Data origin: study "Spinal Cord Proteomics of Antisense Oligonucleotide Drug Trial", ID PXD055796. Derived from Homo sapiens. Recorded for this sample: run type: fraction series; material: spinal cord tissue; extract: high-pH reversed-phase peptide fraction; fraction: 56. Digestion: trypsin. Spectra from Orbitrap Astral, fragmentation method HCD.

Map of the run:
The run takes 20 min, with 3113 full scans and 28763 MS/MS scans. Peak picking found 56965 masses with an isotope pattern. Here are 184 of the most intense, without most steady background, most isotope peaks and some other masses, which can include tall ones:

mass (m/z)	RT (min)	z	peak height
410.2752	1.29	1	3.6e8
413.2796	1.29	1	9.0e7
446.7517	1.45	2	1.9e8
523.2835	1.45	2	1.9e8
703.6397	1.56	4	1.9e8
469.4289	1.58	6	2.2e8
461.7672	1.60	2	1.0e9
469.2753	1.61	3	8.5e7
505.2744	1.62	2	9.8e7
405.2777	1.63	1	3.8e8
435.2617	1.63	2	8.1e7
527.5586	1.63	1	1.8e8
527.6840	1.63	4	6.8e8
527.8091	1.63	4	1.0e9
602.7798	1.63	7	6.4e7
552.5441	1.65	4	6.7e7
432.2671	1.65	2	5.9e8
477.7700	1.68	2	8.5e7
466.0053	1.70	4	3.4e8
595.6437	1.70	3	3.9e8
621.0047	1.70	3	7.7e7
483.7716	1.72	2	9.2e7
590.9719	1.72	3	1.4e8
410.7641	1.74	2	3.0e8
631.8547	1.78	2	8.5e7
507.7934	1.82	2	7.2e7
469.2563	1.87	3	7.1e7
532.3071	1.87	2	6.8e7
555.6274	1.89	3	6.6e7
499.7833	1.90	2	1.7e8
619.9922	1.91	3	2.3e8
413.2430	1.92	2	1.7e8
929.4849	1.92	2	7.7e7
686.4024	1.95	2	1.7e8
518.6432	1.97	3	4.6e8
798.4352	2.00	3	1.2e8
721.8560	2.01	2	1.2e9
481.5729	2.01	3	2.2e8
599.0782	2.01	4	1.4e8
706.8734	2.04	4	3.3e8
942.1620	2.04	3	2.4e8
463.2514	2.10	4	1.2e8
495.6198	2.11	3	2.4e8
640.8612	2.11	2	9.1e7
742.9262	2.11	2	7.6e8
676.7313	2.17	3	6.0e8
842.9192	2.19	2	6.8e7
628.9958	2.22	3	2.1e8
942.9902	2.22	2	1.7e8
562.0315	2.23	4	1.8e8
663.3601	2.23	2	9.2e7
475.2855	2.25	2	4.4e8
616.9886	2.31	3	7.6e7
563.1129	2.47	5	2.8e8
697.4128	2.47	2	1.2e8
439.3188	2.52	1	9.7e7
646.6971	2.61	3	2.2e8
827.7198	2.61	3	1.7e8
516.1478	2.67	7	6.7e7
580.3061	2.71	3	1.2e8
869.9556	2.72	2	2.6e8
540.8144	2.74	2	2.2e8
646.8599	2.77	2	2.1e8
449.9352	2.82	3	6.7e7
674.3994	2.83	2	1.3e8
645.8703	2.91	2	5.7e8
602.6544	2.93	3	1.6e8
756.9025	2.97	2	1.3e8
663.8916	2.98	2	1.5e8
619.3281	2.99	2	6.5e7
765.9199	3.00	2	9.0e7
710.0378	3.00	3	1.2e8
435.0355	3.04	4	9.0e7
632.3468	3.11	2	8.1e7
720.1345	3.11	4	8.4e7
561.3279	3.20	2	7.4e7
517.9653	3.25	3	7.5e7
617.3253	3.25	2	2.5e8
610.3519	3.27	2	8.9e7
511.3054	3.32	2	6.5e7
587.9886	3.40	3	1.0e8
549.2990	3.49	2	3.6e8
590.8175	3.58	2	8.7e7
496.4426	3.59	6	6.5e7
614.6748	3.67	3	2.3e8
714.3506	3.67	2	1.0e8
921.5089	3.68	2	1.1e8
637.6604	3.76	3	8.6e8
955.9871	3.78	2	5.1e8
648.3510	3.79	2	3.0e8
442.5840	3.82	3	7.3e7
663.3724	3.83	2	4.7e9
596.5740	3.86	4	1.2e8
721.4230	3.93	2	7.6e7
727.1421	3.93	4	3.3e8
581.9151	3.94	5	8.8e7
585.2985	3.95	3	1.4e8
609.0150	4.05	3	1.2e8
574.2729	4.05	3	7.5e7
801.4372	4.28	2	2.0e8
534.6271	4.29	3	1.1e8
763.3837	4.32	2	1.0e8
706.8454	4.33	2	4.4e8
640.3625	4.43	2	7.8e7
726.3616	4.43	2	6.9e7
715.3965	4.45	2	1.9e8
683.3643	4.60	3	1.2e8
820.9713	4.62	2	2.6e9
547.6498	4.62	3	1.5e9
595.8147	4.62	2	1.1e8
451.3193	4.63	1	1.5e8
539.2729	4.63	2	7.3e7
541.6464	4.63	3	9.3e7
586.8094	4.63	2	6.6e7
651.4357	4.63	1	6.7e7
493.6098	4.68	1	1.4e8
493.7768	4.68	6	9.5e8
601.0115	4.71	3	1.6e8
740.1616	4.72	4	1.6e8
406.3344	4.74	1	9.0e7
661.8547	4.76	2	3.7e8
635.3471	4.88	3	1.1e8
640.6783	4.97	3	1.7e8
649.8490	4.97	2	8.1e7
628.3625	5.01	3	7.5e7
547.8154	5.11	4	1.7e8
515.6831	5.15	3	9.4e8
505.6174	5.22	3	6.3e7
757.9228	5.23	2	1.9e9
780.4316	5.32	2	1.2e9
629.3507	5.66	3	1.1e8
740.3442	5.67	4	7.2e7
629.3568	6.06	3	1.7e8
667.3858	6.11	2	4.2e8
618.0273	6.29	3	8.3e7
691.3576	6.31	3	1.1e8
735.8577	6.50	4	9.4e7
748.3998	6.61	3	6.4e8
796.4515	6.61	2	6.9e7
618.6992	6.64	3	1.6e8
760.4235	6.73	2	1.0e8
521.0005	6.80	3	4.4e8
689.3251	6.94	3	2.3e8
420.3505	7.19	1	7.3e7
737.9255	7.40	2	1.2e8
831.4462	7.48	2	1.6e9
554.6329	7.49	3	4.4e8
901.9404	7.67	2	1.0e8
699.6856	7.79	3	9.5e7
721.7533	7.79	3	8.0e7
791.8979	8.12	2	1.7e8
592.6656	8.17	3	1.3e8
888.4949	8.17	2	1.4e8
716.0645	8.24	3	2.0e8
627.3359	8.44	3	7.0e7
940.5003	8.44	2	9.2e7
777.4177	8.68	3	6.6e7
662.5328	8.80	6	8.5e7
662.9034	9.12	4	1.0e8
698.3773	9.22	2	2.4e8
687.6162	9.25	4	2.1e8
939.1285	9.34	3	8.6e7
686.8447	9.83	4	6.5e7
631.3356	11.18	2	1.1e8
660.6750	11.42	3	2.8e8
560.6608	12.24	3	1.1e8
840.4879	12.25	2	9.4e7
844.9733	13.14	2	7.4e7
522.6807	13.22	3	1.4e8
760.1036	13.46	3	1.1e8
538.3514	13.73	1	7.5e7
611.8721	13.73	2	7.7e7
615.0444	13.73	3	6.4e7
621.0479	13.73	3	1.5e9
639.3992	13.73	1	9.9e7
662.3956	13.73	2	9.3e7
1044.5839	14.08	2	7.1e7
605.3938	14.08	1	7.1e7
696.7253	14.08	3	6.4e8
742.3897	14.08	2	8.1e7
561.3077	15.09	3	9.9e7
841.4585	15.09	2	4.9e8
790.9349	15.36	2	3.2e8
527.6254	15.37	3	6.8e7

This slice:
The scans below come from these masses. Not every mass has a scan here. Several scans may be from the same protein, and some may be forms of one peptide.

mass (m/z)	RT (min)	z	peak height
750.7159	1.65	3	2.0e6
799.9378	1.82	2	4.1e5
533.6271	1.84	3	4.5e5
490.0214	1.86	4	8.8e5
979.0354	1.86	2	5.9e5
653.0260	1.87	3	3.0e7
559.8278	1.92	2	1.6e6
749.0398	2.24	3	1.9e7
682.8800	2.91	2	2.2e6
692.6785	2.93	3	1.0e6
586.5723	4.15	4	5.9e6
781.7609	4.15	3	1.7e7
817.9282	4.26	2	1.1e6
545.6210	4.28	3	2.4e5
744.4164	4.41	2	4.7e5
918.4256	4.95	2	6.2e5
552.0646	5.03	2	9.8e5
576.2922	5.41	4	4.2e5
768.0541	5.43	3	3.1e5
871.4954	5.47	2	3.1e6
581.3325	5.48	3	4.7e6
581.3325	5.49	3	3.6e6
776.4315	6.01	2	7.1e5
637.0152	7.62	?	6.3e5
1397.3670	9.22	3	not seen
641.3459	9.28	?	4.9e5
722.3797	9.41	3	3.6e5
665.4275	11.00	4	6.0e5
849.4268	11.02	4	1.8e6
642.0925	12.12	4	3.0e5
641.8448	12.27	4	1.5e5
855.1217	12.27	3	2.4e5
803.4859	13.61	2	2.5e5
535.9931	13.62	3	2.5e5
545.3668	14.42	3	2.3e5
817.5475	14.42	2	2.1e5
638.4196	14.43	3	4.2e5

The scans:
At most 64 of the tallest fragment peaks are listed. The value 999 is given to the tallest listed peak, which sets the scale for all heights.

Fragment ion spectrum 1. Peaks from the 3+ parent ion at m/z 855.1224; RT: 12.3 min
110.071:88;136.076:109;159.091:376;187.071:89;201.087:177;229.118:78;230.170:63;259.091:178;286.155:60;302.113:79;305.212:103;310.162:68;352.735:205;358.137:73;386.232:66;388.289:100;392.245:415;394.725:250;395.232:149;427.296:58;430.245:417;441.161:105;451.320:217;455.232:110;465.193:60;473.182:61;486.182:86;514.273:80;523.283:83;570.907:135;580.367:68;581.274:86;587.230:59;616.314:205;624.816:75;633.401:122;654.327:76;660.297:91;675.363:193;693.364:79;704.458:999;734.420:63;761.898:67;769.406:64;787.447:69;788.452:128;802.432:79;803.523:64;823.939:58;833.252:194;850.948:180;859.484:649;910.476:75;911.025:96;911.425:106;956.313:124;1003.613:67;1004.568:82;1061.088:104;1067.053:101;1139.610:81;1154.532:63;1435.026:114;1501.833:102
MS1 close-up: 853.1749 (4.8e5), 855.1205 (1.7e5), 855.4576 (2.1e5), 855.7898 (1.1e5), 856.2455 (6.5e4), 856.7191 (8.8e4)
First choice: [TMTpro]-SPGELAWDAAEEAEVPGVK[TMTpro]
Confidence in the match: 90%
Competing matches: none found
Protein: Chloride intracellular channel protein 6 (CLIC6, Q96NY7)
Explained peaks:
451.320,y1
704.458,y4
352.735,y4^2
803.523,y5
1003.613,y7
392.245,b1
675.363,b4
788.452,b5
859.484,b6
654.327,int PGELAW
159.091,W immonium
305.212,tag ion

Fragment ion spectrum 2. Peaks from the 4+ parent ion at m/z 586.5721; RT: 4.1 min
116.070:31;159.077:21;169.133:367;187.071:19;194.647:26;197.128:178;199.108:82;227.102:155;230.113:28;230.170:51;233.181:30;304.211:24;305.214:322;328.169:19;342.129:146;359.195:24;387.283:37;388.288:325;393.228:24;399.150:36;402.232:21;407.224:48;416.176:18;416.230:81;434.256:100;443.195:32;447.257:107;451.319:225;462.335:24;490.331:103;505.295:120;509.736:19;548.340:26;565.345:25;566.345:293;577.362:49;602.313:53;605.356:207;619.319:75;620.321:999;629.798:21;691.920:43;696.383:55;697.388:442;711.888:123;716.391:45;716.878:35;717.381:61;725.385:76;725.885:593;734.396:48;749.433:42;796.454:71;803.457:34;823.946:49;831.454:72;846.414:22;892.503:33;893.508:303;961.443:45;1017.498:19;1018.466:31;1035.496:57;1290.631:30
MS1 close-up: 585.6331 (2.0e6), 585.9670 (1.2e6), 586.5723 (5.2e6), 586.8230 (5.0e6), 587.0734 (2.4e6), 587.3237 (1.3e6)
First choice: [TMTpro]-EADPEDGK[TMTpro]PVMDK[TMTpro]
Confidence in the match: 99%
Competing matches: none found
Protein: Calpastatin (CAST, P20810)
Explained peaks:
451.319,y1
566.345,y2
697.388,y3
796.454,y4
893.508,y5
447.257,y5^2
691.920,y7^2
749.433,y8^2
434.256,b1
505.295,b2
620.321,b3
717.381,b4
846.414,b5
961.443,b6
1018.466,b7
725.885,b8^2
823.946,b10^2
548.340,y2-18
602.313,b3-18
716.878,b8-18^2
159.077,int AD-28
169.133,int PV-28
187.071,int AD
197.128,int PV
199.108,int PE-28
227.102,int PE
328.169,int PVM
342.129,int DPE
399.150,int PEDG
443.195,int PVMD
462.335,int GK[TMTpro]-28
490.331,int GK[TMTpro]
605.356,int DGK[TMTpro]
734.396,int EDGK[TMTpro]
831.454,int PEDGK[TMTpro]
305.214,tag ion

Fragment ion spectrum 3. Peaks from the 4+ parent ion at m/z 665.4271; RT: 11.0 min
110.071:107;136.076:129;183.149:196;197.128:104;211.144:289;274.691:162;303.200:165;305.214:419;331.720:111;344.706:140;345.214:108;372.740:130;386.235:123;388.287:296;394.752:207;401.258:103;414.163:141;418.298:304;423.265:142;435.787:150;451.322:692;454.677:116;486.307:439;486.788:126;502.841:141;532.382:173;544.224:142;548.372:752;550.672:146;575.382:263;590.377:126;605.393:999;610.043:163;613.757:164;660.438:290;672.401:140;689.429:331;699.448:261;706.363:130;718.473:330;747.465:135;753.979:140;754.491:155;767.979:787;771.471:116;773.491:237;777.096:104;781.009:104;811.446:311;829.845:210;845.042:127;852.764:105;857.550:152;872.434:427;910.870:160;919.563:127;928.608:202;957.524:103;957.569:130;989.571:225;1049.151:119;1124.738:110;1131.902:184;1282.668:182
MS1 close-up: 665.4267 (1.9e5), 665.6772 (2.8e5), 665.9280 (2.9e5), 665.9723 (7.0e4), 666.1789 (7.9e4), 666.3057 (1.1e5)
First choice: [TMTpro]-LR[Deamidated]NVSNLK[TMTpro]PVPLIGPK[TMTpro]
Confidence in the match: 65%
Competing matches: [TMTpro]-LRN[Deamidated]VSNLK[TMTpro]PVPLIGPK[TMTpro], probability 25%
The site of the modification is ambiguous.
Protein: Saccharopine dehydrogenase-like oxidoreductase (SCCPDH, Q8NBX0)
Explained peaks (best match):
451.322,y1
548.372,y2
274.691,y2^2
605.393,y3
303.200,y3^2
718.473,y4
928.608,y6
1124.738,y8
418.298,b1
575.382,b2
689.429,b3
345.214,b3^2
394.752,b4^2
989.571,b6
767.979,b8^2
610.043,b11^3
672.401,b3-17
771.471,b4-17
386.235,b4-17^2
183.149,int PL-28
197.128,int PV
211.144,int PL
660.438,int NLK[TMTpro]
747.465,int SNLK[TMTpro]
305.214,tag ion

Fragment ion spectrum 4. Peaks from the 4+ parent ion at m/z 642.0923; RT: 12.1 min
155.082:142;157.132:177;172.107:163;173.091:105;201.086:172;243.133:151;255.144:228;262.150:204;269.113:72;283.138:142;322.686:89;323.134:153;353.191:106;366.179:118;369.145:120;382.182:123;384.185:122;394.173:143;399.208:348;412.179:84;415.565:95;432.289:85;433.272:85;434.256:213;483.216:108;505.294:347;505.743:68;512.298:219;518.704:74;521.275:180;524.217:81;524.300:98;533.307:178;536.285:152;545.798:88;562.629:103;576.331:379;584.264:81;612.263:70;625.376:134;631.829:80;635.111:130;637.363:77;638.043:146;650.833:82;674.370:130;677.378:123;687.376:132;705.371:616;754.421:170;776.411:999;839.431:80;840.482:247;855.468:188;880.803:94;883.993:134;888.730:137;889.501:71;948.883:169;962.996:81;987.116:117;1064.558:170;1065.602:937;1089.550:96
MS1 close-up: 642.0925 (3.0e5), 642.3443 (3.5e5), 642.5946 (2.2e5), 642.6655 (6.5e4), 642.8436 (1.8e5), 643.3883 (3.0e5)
First choice: [TMTpro]-EAAEAIEAEGAT[Dehydrated]APLTELLHSR
Confidence in the match: 75%
Competing matches: [TMTpro]-EAAEAIE[Dehydrated]AEGATAPLTELLHSR, probability 10%
The site of the modification is ambiguous.
Protein: Catenin beta-1 (CTNNB1, P35222), if the peptide is right
Explained peaks (best match):
262.150,y2
399.208,y3
512.298,y4
625.376,y5
754.421,y6
855.468,y7
1065.602,y9
533.307,y9^2
674.370,y13^2
434.256,b1
505.294,b2
576.331,b3
705.371,b4
776.411,b5
889.501,b6
382.182,y3-17
524.300,y9-18^2
677.378,a4
155.082,int AT[Dehydrated]
173.091,int AE-28
201.086,int AE
243.133,int IE
283.138,int GAT[Dehydrated]A

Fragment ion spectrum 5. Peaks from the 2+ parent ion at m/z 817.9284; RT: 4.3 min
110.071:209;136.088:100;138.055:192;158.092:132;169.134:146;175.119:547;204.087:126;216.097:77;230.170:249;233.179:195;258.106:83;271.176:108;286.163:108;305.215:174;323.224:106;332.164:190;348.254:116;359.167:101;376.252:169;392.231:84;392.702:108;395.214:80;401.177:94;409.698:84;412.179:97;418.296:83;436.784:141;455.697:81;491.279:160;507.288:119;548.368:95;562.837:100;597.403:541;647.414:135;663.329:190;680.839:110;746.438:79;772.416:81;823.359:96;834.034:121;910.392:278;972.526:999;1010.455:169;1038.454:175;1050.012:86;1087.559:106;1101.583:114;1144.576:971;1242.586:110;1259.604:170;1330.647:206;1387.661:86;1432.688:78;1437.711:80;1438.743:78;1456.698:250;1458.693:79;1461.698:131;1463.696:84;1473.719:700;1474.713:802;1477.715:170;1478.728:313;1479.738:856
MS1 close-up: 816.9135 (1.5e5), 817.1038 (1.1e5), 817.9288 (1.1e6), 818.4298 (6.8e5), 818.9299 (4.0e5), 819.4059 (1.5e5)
First choice: [TMTpro]-ADGDC[Carbamidomethyl]SQPVLLR
Confidence in the match: 99%
Competing matches: none found
Protein: Isoform 3 of Kazrin (KAZN, Q674X7-3)
Explained peaks:
175.119,y1
597.403,y5
972.526,y8
1087.559,y9
1144.576,y10
1259.604,y11
376.252,b1
491.279,b2
663.329,b4
823.359,b5
910.392,b6
1038.454,b7
158.092,y1-17
271.176,y2-17
1242.586,y11-17
348.254,a1
1010.455,a7
305.215,tag ion

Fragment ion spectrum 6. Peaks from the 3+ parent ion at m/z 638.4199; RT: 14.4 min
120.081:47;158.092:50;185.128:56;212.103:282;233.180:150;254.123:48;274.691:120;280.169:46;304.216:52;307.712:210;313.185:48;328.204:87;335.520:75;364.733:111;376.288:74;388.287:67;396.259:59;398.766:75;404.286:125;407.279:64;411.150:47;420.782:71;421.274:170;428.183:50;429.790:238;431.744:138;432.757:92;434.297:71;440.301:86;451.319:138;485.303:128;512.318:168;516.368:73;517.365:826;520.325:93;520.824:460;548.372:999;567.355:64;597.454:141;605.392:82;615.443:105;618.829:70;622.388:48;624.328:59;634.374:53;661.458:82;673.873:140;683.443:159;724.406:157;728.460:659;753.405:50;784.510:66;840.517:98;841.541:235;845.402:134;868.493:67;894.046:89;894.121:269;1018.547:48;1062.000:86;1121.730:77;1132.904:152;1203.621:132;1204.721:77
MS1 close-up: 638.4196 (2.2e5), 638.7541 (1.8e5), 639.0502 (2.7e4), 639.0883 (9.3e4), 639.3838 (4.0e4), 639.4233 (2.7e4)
First choice: [TMTpro]-VLPNIQAVLLPK[TMTpro]
Confidence in the match: 99%
Competing matches: none found
Protein: Histone H2A type 1-A (H2AC1, Q96QV6) (or a close relative)
Explained peaks:
451.319,y1
548.372,y2
274.691,y2^2
661.458,y3
404.286,b1
517.365,b2
728.460,b4
841.541,b5
434.297,y1-17
376.288,a1
313.185,int IQA

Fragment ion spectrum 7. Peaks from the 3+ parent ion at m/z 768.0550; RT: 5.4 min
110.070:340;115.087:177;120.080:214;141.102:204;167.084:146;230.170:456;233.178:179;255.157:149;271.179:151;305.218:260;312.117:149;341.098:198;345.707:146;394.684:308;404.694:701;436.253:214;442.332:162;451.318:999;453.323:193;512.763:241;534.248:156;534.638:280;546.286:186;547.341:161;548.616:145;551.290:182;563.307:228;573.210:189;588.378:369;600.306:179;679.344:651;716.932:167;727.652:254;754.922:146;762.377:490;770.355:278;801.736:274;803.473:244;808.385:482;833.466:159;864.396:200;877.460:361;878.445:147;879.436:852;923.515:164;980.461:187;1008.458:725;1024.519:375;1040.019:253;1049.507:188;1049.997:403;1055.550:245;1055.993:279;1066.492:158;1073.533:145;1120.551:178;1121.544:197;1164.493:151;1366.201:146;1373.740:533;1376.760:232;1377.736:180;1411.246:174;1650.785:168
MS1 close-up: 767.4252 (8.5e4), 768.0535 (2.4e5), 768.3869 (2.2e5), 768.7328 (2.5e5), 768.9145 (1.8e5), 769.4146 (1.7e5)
First choice: [TMTpro]-MGGEEAEIRFC[Carbamidomethyl]EHK[TMTpro] at M+1
Confidence in the match: 90%
Competing matches: none found
Protein: ATP-dependent RNA helicase A (DHX9, Q08211)
Explained peaks:
451.318,y1
588.378,y2
877.460,y4
1024.519,y5
512.763,y5^2
436.253,b1
679.344,b4
808.385,b5
1008.458,b7
1121.544,b8
980.461,a7
110.070,H immonium
120.080,F immonium

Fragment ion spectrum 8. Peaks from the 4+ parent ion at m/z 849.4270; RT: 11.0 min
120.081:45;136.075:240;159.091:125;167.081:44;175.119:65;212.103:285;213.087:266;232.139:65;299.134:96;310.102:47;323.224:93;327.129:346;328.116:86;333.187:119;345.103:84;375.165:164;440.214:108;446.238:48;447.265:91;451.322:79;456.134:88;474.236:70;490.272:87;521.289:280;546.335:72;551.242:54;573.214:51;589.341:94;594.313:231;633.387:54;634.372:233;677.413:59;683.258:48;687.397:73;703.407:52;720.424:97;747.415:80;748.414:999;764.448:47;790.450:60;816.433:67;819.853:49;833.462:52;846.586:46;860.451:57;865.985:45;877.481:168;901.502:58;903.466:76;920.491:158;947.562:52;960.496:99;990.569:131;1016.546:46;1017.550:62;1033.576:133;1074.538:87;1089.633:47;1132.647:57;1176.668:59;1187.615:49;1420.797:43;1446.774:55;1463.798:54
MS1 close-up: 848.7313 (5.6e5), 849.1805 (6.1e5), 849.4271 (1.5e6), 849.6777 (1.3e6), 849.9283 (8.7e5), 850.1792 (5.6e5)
First choice: [TMTpro]-TDLNPDNLQGGDDLDPN[Deamidated]YVLSSRVRTGR at M+2
Confidence in the match: 50%
Competing matches: [TMTpro]-TDLNPDNLQ[Deamidated]GGDDLDPNYVLSSRVRTGR at M+2, probability 20%; [TMTpro]-TDLNPDNLQGGDDLDPNYVLSSRVRTGR at M+3, probability 15%
A deamidated peptide is hard to tell from a heavier isotope of the unmodified one.
Protein: Creatine kinase B-type (CKB, P12277)
Explained peaks (best match):
175.119,y1
232.139,y2
333.187,y3
521.289,b2
634.372,b3
748.414,b4
960.496,b6
1074.538,b7
1187.615,b8
901.502,y8-17
720.424,a4
327.129,int NPD
328.116,int DPN[Deamidated]
345.103,int GGDD
440.214,int DLNP
136.075,Y immonium

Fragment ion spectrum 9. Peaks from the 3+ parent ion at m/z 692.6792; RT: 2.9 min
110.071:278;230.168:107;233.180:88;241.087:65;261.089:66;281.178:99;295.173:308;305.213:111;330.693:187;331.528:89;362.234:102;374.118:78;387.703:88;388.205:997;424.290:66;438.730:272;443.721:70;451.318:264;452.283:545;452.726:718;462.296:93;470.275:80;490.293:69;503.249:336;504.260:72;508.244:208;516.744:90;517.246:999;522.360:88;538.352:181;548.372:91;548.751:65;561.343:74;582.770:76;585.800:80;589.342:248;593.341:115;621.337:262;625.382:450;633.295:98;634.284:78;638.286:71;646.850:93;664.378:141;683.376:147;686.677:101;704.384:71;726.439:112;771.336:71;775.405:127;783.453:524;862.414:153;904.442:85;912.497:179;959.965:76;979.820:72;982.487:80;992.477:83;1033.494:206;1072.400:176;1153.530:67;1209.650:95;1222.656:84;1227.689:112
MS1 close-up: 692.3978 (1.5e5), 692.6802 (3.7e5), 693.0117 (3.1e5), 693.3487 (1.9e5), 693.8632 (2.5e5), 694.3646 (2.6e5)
First choice: [TMTpro]-FHADEEMEGTSSK[TMTpro]
Confidence in the match: 99%
Competing matches: none found
Protein: Phosphatidylinositol 3,4,5-trisphosphate-dependent Rac exchanger 1 protein (PREX1, Q8TCU6)
Explained peaks:
451.318,y1
538.352,y2
625.382,y3
726.439,y4
783.453,y5
912.497,y6
452.283,b1
589.342,b2
295.173,b2^2
330.693,b3^2
775.405,b4
388.205,b4^2
904.442,b5
452.726,b5^2
1033.494,b6
517.246,b6^2
582.770,b7^2
443.721,b5-18^2
508.244,b6-18^2
638.286,b8-18^2
424.290,a1
561.343,a2
686.677,prec-18^3
261.089,int EM
374.118,int DEE
110.071,H immonium
305.213,tag ion

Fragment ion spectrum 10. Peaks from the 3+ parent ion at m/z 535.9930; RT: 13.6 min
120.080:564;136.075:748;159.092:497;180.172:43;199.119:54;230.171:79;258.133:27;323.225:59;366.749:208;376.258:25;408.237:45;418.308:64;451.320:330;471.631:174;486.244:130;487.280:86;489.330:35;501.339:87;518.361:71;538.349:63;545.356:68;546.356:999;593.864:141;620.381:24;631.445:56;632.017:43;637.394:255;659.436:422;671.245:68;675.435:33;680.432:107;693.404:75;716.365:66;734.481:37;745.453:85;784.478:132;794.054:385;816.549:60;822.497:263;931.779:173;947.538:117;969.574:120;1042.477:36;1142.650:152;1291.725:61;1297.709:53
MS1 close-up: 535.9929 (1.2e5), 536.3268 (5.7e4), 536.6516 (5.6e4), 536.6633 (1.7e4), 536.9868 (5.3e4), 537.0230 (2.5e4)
First choice: [TMTpro]-LQLYFWK[TMTpro]
Confidence in the match: 95%
Competing matches: none found
Protein: Vam6/Vps39-like protein (VPS39, Q96JC1)
Explained peaks:
451.320,y1
637.394,y2
784.478,y3
947.538,y4
546.356,b2
659.436,b3
822.497,b4
969.574,b5
620.381,y2-17
518.361,a2
631.445,a3
120.080,F immonium
136.075,Y immonium
159.092,W immonium

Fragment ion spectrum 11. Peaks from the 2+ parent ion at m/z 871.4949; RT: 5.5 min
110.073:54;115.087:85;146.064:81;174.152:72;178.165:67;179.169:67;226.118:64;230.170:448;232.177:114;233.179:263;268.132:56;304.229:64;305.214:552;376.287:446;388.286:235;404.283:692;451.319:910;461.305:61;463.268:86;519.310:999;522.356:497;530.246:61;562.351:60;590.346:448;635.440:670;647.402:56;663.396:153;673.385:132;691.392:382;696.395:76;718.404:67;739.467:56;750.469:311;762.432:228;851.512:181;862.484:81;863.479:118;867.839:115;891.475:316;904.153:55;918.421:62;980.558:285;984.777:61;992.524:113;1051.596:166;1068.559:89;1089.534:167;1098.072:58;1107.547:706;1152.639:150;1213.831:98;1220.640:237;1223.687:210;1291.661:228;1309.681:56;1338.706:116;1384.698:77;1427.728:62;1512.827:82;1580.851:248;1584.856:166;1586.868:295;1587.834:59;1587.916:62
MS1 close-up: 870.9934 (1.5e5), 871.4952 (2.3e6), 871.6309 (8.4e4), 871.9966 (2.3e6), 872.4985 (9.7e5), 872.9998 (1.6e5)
First choice: [TMTpro]-VDATAETDLAK[TMTpro]
Confidence in the match: 99%
Competing matches: none found
Protein: Protein disulfide-isomerase A4 (PDIA4, P13667)
Explained peaks:
451.319,y1
522.356,y2
635.440,y3
750.469,y4
851.512,y5
980.558,y6
1051.596,y7
1152.639,y8
1223.687,y9
1338.706,y10
404.283,b1
519.310,b2
590.346,b3
691.392,b4
762.432,b5
891.475,b6
992.524,b7
1107.547,b8
1220.640,b9
1291.661,b10
673.385,b4-18
1089.534,b8-18
376.287,a1
562.351,a3
663.396,a4
863.479,a6
862.484,prec-18^2
305.214,tag ion

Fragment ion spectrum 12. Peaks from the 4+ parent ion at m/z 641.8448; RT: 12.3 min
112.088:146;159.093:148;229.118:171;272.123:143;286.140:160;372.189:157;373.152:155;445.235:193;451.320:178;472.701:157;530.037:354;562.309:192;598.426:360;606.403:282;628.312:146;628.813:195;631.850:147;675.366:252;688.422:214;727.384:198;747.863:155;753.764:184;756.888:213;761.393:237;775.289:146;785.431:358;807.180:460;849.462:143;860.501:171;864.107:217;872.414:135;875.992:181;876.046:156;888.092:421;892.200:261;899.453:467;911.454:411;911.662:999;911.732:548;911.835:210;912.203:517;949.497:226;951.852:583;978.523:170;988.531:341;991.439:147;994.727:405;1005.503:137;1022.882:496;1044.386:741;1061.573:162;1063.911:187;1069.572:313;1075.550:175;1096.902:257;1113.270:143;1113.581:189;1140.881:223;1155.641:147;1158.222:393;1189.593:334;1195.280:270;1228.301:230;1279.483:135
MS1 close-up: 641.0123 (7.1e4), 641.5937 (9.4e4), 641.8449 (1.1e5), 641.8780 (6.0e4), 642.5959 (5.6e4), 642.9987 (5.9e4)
First choice: [TMTpro]-SPGELAWDAAEEAEVPGVK[TMTpro] at M+1
Confidence in the match: 45%
Competing matches: none found
Protein: Chloride intracellular channel protein 6 (CLIC6, Q96NY7), if the peptide is right
Explained peaks:
451.320,y1
675.366,b4
159.093,W immonium

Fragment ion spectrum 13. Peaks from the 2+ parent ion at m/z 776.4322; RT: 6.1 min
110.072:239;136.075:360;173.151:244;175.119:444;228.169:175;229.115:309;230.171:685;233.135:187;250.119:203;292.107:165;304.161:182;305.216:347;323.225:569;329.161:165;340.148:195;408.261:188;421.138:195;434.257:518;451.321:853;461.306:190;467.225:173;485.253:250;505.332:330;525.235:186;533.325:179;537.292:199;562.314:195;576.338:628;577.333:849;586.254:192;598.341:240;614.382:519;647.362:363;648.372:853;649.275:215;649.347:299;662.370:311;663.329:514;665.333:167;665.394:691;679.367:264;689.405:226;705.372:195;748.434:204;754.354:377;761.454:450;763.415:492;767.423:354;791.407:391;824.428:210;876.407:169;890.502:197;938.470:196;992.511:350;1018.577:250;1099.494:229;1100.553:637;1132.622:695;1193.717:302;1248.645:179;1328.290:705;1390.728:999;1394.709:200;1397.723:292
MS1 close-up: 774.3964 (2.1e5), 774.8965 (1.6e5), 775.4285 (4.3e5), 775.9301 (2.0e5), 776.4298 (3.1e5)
First choice: [TMTpro]-EVEEFYK[TMTpro]
Confidence in the match: 99%
Competing matches: none found
Protein: Cullin-5 (CUL5, Q93034)
Explained peaks:
451.321,y1
614.382,y2
761.454,y3
890.502,y4
434.257,b1
533.325,b2
662.370,b3
791.407,b4
938.470,b5
505.332,a2
763.415,a4
767.423,prec-18^2
136.075,Y immonium
305.216,tag ion

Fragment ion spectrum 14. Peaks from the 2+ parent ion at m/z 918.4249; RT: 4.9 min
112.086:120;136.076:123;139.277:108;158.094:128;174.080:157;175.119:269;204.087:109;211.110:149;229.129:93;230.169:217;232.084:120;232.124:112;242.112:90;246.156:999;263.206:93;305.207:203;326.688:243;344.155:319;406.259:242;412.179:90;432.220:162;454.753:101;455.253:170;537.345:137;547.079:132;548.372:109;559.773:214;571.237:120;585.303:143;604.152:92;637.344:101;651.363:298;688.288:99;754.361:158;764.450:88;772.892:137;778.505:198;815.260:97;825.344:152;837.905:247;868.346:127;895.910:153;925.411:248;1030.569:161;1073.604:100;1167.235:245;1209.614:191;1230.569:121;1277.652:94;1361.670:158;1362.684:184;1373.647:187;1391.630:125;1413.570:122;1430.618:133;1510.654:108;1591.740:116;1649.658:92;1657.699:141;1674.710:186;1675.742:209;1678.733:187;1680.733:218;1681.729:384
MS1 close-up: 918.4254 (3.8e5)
First choice: unassigned

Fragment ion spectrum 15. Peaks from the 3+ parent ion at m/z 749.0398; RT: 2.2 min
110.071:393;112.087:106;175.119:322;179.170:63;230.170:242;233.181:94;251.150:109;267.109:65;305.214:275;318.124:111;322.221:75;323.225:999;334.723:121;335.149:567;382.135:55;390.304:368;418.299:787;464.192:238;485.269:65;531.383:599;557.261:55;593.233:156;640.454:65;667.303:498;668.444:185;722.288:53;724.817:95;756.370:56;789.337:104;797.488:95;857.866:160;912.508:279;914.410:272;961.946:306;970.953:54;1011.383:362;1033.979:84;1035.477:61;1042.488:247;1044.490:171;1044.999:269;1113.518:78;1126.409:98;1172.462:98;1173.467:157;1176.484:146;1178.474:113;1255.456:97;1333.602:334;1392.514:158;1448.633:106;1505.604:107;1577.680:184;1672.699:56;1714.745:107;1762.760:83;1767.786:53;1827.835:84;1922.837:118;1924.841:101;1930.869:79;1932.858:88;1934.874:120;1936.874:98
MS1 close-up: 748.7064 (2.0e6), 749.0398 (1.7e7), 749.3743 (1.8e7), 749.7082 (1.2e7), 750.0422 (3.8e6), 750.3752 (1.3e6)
First choice: unassigned

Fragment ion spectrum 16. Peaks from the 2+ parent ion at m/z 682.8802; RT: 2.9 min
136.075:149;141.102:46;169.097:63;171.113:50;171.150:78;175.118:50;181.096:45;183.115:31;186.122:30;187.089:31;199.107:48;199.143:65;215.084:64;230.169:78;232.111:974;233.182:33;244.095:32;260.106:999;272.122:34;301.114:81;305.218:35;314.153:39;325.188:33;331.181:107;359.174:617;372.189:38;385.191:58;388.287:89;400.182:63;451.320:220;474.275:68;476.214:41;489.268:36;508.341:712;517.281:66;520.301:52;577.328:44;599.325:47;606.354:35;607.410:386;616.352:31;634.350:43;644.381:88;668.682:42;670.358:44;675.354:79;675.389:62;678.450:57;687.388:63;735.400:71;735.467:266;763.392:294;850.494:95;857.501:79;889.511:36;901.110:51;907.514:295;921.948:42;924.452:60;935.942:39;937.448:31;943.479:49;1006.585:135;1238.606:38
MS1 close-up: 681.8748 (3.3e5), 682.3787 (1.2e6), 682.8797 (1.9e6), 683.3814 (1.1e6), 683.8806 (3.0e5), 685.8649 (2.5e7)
First choice: C[Carbamidomethyl]VVVGDGAVGK[TMTpro]
Confidence in the match: 99%
Competing matches: none found
Protein: Cell division control protein 42 homolog (CDC42, P60953) (or a close relative)
Explained peaks:
451.320,y1
508.341,y2
607.410,y3
678.450,y4
735.467,y5
850.494,y6
907.514,y7
1006.585,y8
260.106,b2
359.174,b3
889.511,y7-18
232.111,a2
331.181,a3
171.113,int AV
171.150,int VV-28
199.143,int VV
244.095,int DGA
272.122,int VGD
301.114,int GDGA

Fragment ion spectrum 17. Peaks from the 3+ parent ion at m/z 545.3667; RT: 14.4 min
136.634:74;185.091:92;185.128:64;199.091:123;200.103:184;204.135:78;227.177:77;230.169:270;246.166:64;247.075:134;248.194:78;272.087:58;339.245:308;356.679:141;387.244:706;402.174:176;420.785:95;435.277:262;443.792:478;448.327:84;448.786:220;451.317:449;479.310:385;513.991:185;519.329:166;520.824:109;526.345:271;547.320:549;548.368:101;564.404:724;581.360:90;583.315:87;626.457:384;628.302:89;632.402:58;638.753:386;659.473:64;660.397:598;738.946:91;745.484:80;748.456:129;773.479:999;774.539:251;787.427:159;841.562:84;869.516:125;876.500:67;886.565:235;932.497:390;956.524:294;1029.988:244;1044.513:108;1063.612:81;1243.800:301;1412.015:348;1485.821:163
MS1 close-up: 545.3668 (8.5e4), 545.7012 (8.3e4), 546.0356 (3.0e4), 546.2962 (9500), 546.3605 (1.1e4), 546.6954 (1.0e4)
First choice: [TMTpro]-NQLLLALLK[TMTpro]
Confidence in the match: 99%
Competing matches: none found
Protein: Phosphatidylinositol 3,4,5-trisphosphate-dependent Rac exchanger 1 protein (PREX1, Q8TCU6)
Explained peaks:
451.317,y1
564.404,y2
339.245,y3^2
660.397,b3
773.479,b4
886.565,b5
659.473,y3-18
632.402,a3
745.484,a4

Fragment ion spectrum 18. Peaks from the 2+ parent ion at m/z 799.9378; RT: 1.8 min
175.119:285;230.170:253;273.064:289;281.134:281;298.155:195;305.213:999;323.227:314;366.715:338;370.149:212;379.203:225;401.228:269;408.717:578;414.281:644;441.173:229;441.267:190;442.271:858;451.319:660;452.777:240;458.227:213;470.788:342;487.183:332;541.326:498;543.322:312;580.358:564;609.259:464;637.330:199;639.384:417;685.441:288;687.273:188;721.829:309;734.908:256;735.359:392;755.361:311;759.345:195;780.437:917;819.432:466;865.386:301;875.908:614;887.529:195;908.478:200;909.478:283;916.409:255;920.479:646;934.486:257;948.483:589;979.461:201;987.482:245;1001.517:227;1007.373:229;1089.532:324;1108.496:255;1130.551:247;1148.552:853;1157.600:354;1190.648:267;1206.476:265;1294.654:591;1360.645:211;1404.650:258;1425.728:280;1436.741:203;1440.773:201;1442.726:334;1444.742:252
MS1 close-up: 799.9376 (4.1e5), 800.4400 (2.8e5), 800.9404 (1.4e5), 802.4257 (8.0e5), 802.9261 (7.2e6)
First choice: [TMTpro]-HTFEEAEK[TMTpro]
Confidence in the match: 99%
Competing matches: none found
Protein: Serine/threonine-protein kinase mTOR (MTOR, P42345)
Explained peaks:
451.319,y1
580.358,y2
780.437,y4
909.478,y5
1157.600,y7
442.271,b1
543.322,b2
819.432,b4
948.483,b5
1148.552,b7
1001.517,b6-18
1130.551,b7-18
414.281,a1
920.479,a5
305.213,tag ion

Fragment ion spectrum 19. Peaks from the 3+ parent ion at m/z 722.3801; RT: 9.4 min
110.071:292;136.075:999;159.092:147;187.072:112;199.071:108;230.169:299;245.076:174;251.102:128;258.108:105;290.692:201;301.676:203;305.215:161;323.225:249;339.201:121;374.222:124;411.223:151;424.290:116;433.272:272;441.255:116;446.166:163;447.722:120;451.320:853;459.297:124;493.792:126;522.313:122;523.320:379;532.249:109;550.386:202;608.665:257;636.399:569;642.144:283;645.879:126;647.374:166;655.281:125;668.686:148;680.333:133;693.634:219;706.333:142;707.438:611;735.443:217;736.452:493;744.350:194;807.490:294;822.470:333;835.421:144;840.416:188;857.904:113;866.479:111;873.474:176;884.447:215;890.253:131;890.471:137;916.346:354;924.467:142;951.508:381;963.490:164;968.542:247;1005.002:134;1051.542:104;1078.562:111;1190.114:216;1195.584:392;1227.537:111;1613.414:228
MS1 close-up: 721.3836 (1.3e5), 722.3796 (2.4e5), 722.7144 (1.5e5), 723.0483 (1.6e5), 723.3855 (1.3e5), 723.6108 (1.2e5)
First choice: [TMTpro]-FAIADEEDYAGEVK[TMTpro]
Confidence in the match: 99%
Competing matches: none found
Protein: Protein disulfide-isomerase A4 (PDIA4, P13667)
Explained peaks:
451.320,y1
550.386,y2
736.452,y4
807.490,y5
523.320,b2
636.399,b3
707.438,b4
822.470,b5
951.508,b6
1195.584,b8
424.290,a1
258.108,int AGE
136.075,Y immonium
305.215,tag ion

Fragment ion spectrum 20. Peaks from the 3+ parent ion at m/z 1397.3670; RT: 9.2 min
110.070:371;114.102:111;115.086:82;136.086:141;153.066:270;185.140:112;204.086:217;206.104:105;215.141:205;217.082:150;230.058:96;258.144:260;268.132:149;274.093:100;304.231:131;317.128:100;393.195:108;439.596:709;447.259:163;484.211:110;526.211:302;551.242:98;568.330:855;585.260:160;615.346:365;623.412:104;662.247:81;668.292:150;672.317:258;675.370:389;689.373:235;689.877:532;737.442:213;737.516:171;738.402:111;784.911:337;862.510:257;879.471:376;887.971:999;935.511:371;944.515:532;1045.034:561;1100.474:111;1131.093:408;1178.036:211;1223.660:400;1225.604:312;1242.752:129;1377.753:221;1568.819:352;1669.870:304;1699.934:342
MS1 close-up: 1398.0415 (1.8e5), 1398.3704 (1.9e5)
First choice: [TMTpro]-K[TMTpro]PADDQDPIDALSGDLDSC[Carbamidomethyl]PSTTETSQNTAK[TMTpro]
Confidence in the match: 90%
Competing matches: none found
Protein: Calpastatin (CAST, P20810)
Explained peaks:
623.412,y3
737.442,y4
1568.819,y12
784.911,y12^2
737.516,b1
568.330,b5^2
689.877,b7^2
738.402,b8^2
887.971,b11^2
944.515,b12^2
935.511,y6-17
879.471,b11-17^2
258.144,int LSG

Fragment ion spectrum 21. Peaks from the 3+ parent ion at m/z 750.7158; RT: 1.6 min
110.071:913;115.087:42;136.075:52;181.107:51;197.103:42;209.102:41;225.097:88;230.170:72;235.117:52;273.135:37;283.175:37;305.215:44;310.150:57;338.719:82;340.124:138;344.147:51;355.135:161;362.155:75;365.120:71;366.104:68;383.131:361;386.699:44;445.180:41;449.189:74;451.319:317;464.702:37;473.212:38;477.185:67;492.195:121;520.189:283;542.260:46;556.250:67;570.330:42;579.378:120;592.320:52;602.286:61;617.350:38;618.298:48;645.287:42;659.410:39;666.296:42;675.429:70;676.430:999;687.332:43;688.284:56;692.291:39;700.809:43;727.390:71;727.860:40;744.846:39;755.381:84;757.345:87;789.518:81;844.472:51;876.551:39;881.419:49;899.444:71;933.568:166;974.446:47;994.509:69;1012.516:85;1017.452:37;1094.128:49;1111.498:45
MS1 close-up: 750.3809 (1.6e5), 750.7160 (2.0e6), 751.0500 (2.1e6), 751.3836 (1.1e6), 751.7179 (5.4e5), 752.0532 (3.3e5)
First choice: not identified

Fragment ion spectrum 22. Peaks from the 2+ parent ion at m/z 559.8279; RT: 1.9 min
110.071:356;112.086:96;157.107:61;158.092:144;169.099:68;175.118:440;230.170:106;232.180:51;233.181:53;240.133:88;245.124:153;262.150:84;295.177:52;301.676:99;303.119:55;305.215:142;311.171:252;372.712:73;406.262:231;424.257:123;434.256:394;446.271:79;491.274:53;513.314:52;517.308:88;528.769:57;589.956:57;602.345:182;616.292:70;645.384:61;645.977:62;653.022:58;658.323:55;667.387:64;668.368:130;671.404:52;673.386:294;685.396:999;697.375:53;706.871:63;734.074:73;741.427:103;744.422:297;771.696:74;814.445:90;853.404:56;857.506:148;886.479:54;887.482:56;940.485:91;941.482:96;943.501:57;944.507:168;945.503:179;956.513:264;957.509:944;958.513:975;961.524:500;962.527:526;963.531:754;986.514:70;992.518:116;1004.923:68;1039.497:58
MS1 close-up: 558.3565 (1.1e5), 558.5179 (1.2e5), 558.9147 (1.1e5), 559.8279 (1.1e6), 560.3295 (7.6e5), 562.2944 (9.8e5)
First choice: [TMTpro]-EPAAAISR
Confidence in the match: 99%
Competing matches: none found
Protein: Drebrin-like protein (DBNL, Q9UJU6)
Explained peaks:
175.118,y1
262.150,y2
446.271,y4
517.308,y5
685.396,y7
434.256,b1
602.345,b3
673.386,b4
744.422,b5
857.506,b6
157.107,y1-18
158.092,y1-17
245.124,y2-17
667.387,y7-18
668.368,y7-17
406.262,a1
645.384,a4
240.133,int PAA
311.171,int PAAA
424.257,int PAAAI
112.086,R-17 immonium
305.215,tag ion

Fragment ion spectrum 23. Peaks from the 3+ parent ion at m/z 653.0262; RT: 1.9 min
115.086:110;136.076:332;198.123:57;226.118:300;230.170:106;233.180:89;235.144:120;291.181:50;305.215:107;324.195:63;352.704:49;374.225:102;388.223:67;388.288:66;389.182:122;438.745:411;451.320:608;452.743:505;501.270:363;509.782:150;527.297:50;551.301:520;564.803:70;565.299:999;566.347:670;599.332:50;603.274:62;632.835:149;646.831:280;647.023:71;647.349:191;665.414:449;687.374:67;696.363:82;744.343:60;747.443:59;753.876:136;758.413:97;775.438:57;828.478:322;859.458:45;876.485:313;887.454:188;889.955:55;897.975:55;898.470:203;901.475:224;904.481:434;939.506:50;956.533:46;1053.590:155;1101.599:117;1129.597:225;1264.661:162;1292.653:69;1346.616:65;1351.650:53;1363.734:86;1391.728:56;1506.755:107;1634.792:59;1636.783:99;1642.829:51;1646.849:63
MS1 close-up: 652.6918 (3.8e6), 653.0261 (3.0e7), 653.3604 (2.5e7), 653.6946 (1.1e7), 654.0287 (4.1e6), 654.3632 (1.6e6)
First choice: [TMTpro]-RGEGAEPQYVDK[TMTpro]
Confidence in the match: 99%
Competing matches: none found
Protein: Fructosamine-3-kinase (FN3K, Q9H479)
Explained peaks:
451.320,y1
566.347,y2
665.414,y3
828.478,y4
956.533,y5
1053.590,y6
527.297,y6^2
324.195,b3^2
352.704,b4^2
775.438,b5
388.223,b5^2
904.481,b6
452.743,b6^2
501.270,b7^2
1129.597,b8
565.299,b8^2
1292.653,b9
646.831,b9^2
1391.728,b10
696.363,b10^2
1506.755,b11
753.876,b11^2
939.506,y5-17
687.374,b4-17
758.413,b5-17
887.454,b6-17
747.443,a5
876.485,a6
1101.599,a8
1264.661,a9
1363.734,a10
647.023,prec-18^3
647.349,prec-17^3
198.123,int PQ-28
226.118,int PQ
389.182,int PQY
603.274,int PQYVD
136.076,Y immonium
305.215,tag ion

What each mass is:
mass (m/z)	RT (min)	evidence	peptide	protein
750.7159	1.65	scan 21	unlabelled	-
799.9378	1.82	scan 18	[TMTpro]-HTFEEAEK[TMTpro]	MTOR
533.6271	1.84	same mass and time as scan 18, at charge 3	[TMTpro]-HTFEEAEK[TMTpro]	MTOR
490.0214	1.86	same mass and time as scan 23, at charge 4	[TMTpro]-RGEGAEPQYVDK[TMTpro]	FN3K
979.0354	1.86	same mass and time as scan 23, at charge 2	[TMTpro]-RGEGAEPQYVDK[TMTpro]	FN3K
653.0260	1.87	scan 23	[TMTpro]-RGEGAEPQYVDK[TMTpro]	FN3K
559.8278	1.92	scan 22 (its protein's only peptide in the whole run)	[TMTpro]-EPAAAISR	DBNL (rests on one peptide)
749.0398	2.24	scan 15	unlabelled	-
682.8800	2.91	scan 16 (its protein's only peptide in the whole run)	C[Carbamidomethyl]VVVGDGAVGK[TMTpro]	CDC42 (or a close relative) (rests on one peptide)
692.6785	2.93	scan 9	[TMTpro]-FHADEEMEGTSSK[TMTpro]	PREX1
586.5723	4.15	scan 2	[TMTpro]-EADPEDGK[TMTpro]PVMDK[TMTpro]	CAST
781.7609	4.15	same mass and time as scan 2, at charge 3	[TMTpro]-EADPEDGK[TMTpro]PVMDK[TMTpro]	CAST
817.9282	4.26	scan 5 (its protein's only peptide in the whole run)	[TMTpro]-ADGDC[Carbamidomethyl]SQPVLLR	KAZN (rests on one peptide)
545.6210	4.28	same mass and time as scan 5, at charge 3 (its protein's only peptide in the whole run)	[TMTpro]-ADGDC[Carbamidomethyl]SQPVLLR	KAZN (rests on one peptide)
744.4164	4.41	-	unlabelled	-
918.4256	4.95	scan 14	unlabelled	-
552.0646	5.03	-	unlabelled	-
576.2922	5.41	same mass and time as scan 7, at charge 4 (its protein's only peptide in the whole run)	[TMTpro]-MGGEEAEIRFC[Carbamidomethyl]EHK[TMTpro] at M+1	DHX9 (rests on one peptide)
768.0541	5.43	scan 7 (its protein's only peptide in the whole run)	[TMTpro]-MGGEEAEIRFC[Carbamidomethyl]EHK[TMTpro] at M+1	DHX9 (rests on one peptide)
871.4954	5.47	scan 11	[TMTpro]-VDATAETDLAK[TMTpro]	PDIA4
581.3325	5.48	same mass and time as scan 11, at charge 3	[TMTpro]-VDATAETDLAK[TMTpro]	PDIA4
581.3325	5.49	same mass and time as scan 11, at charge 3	[TMTpro]-VDATAETDLAK[TMTpro]	PDIA4
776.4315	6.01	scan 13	[TMTpro]-EVEEFYK[TMTpro]	CUL5
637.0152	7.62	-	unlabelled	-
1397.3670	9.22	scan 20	[TMTpro]-K[TMTpro]PADDQDPIDALSGDLDSC[Carbamidomethyl]PSTTETSQNTAK[TMTpro]	CAST
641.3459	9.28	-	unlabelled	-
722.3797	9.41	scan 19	[TMTpro]-FAIADEEDYAGEVK[TMTpro]	PDIA4
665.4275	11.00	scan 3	[TMTpro]-LR[Deamidated]NVSNLK[TMTpro]PVPLIGPK[TMTpro] (site uncertain)	SCCPDH
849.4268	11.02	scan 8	[TMTpro]-TDLNPDNLQGGDDLDPN[Deamidated]YVLSSRVRTGR at M+2 (uncertain)	CKB
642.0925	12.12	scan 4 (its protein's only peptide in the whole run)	[TMTpro]-EAAEAIEAEGAT[Dehydrated]APLTELLHSR (uncertain)	CTNNB1, if the peptide is right (rests on one peptide)
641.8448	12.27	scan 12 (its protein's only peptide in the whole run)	[TMTpro]-SPGELAWDAAEEAEVPGVK[TMTpro] at M+1 (only a guess)	CLIC6, if the peptide is right (rests on one peptide)
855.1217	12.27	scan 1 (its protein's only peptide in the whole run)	[TMTpro]-SPGELAWDAAEEAEVPGVK[TMTpro]	CLIC6 (rests on one peptide)
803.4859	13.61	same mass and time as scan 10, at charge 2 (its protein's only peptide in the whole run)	[TMTpro]-LQLYFWK[TMTpro]	VPS39 (rests on one peptide)
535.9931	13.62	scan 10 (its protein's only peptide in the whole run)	[TMTpro]-LQLYFWK[TMTpro]	VPS39 (rests on one peptide)
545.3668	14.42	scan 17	[TMTpro]-NQLLLALLK[TMTpro]	PREX1
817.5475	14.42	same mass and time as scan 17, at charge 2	[TMTpro]-NQLLLALLK[TMTpro]	PREX1
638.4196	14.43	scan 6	[TMTpro]-VLPNIQAVLLPK[TMTpro]	H2AC1 (or a close relative)

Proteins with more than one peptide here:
- Scans 2 and 20: 2 peptides of Calpastatin (CAST, P20810). These scans cover residues 445-457 and 643-673 of its 708 residues.
- Scans 9 and 17: 2 peptides of Phosphatidylinositol 3,4,5-trisphosphate-dependent Rac exchanger 1 protein (PREX1, Q8TCU6). These scans cover residues 595-607 and 1305-1313 of its 1659 residues.
- Scans 11 and 19: 2 peptides of Protein disulfide-isomerase A4 (PDIA4, P13667). These scans cover residues 235-245 and 450-463 of its 645 residues.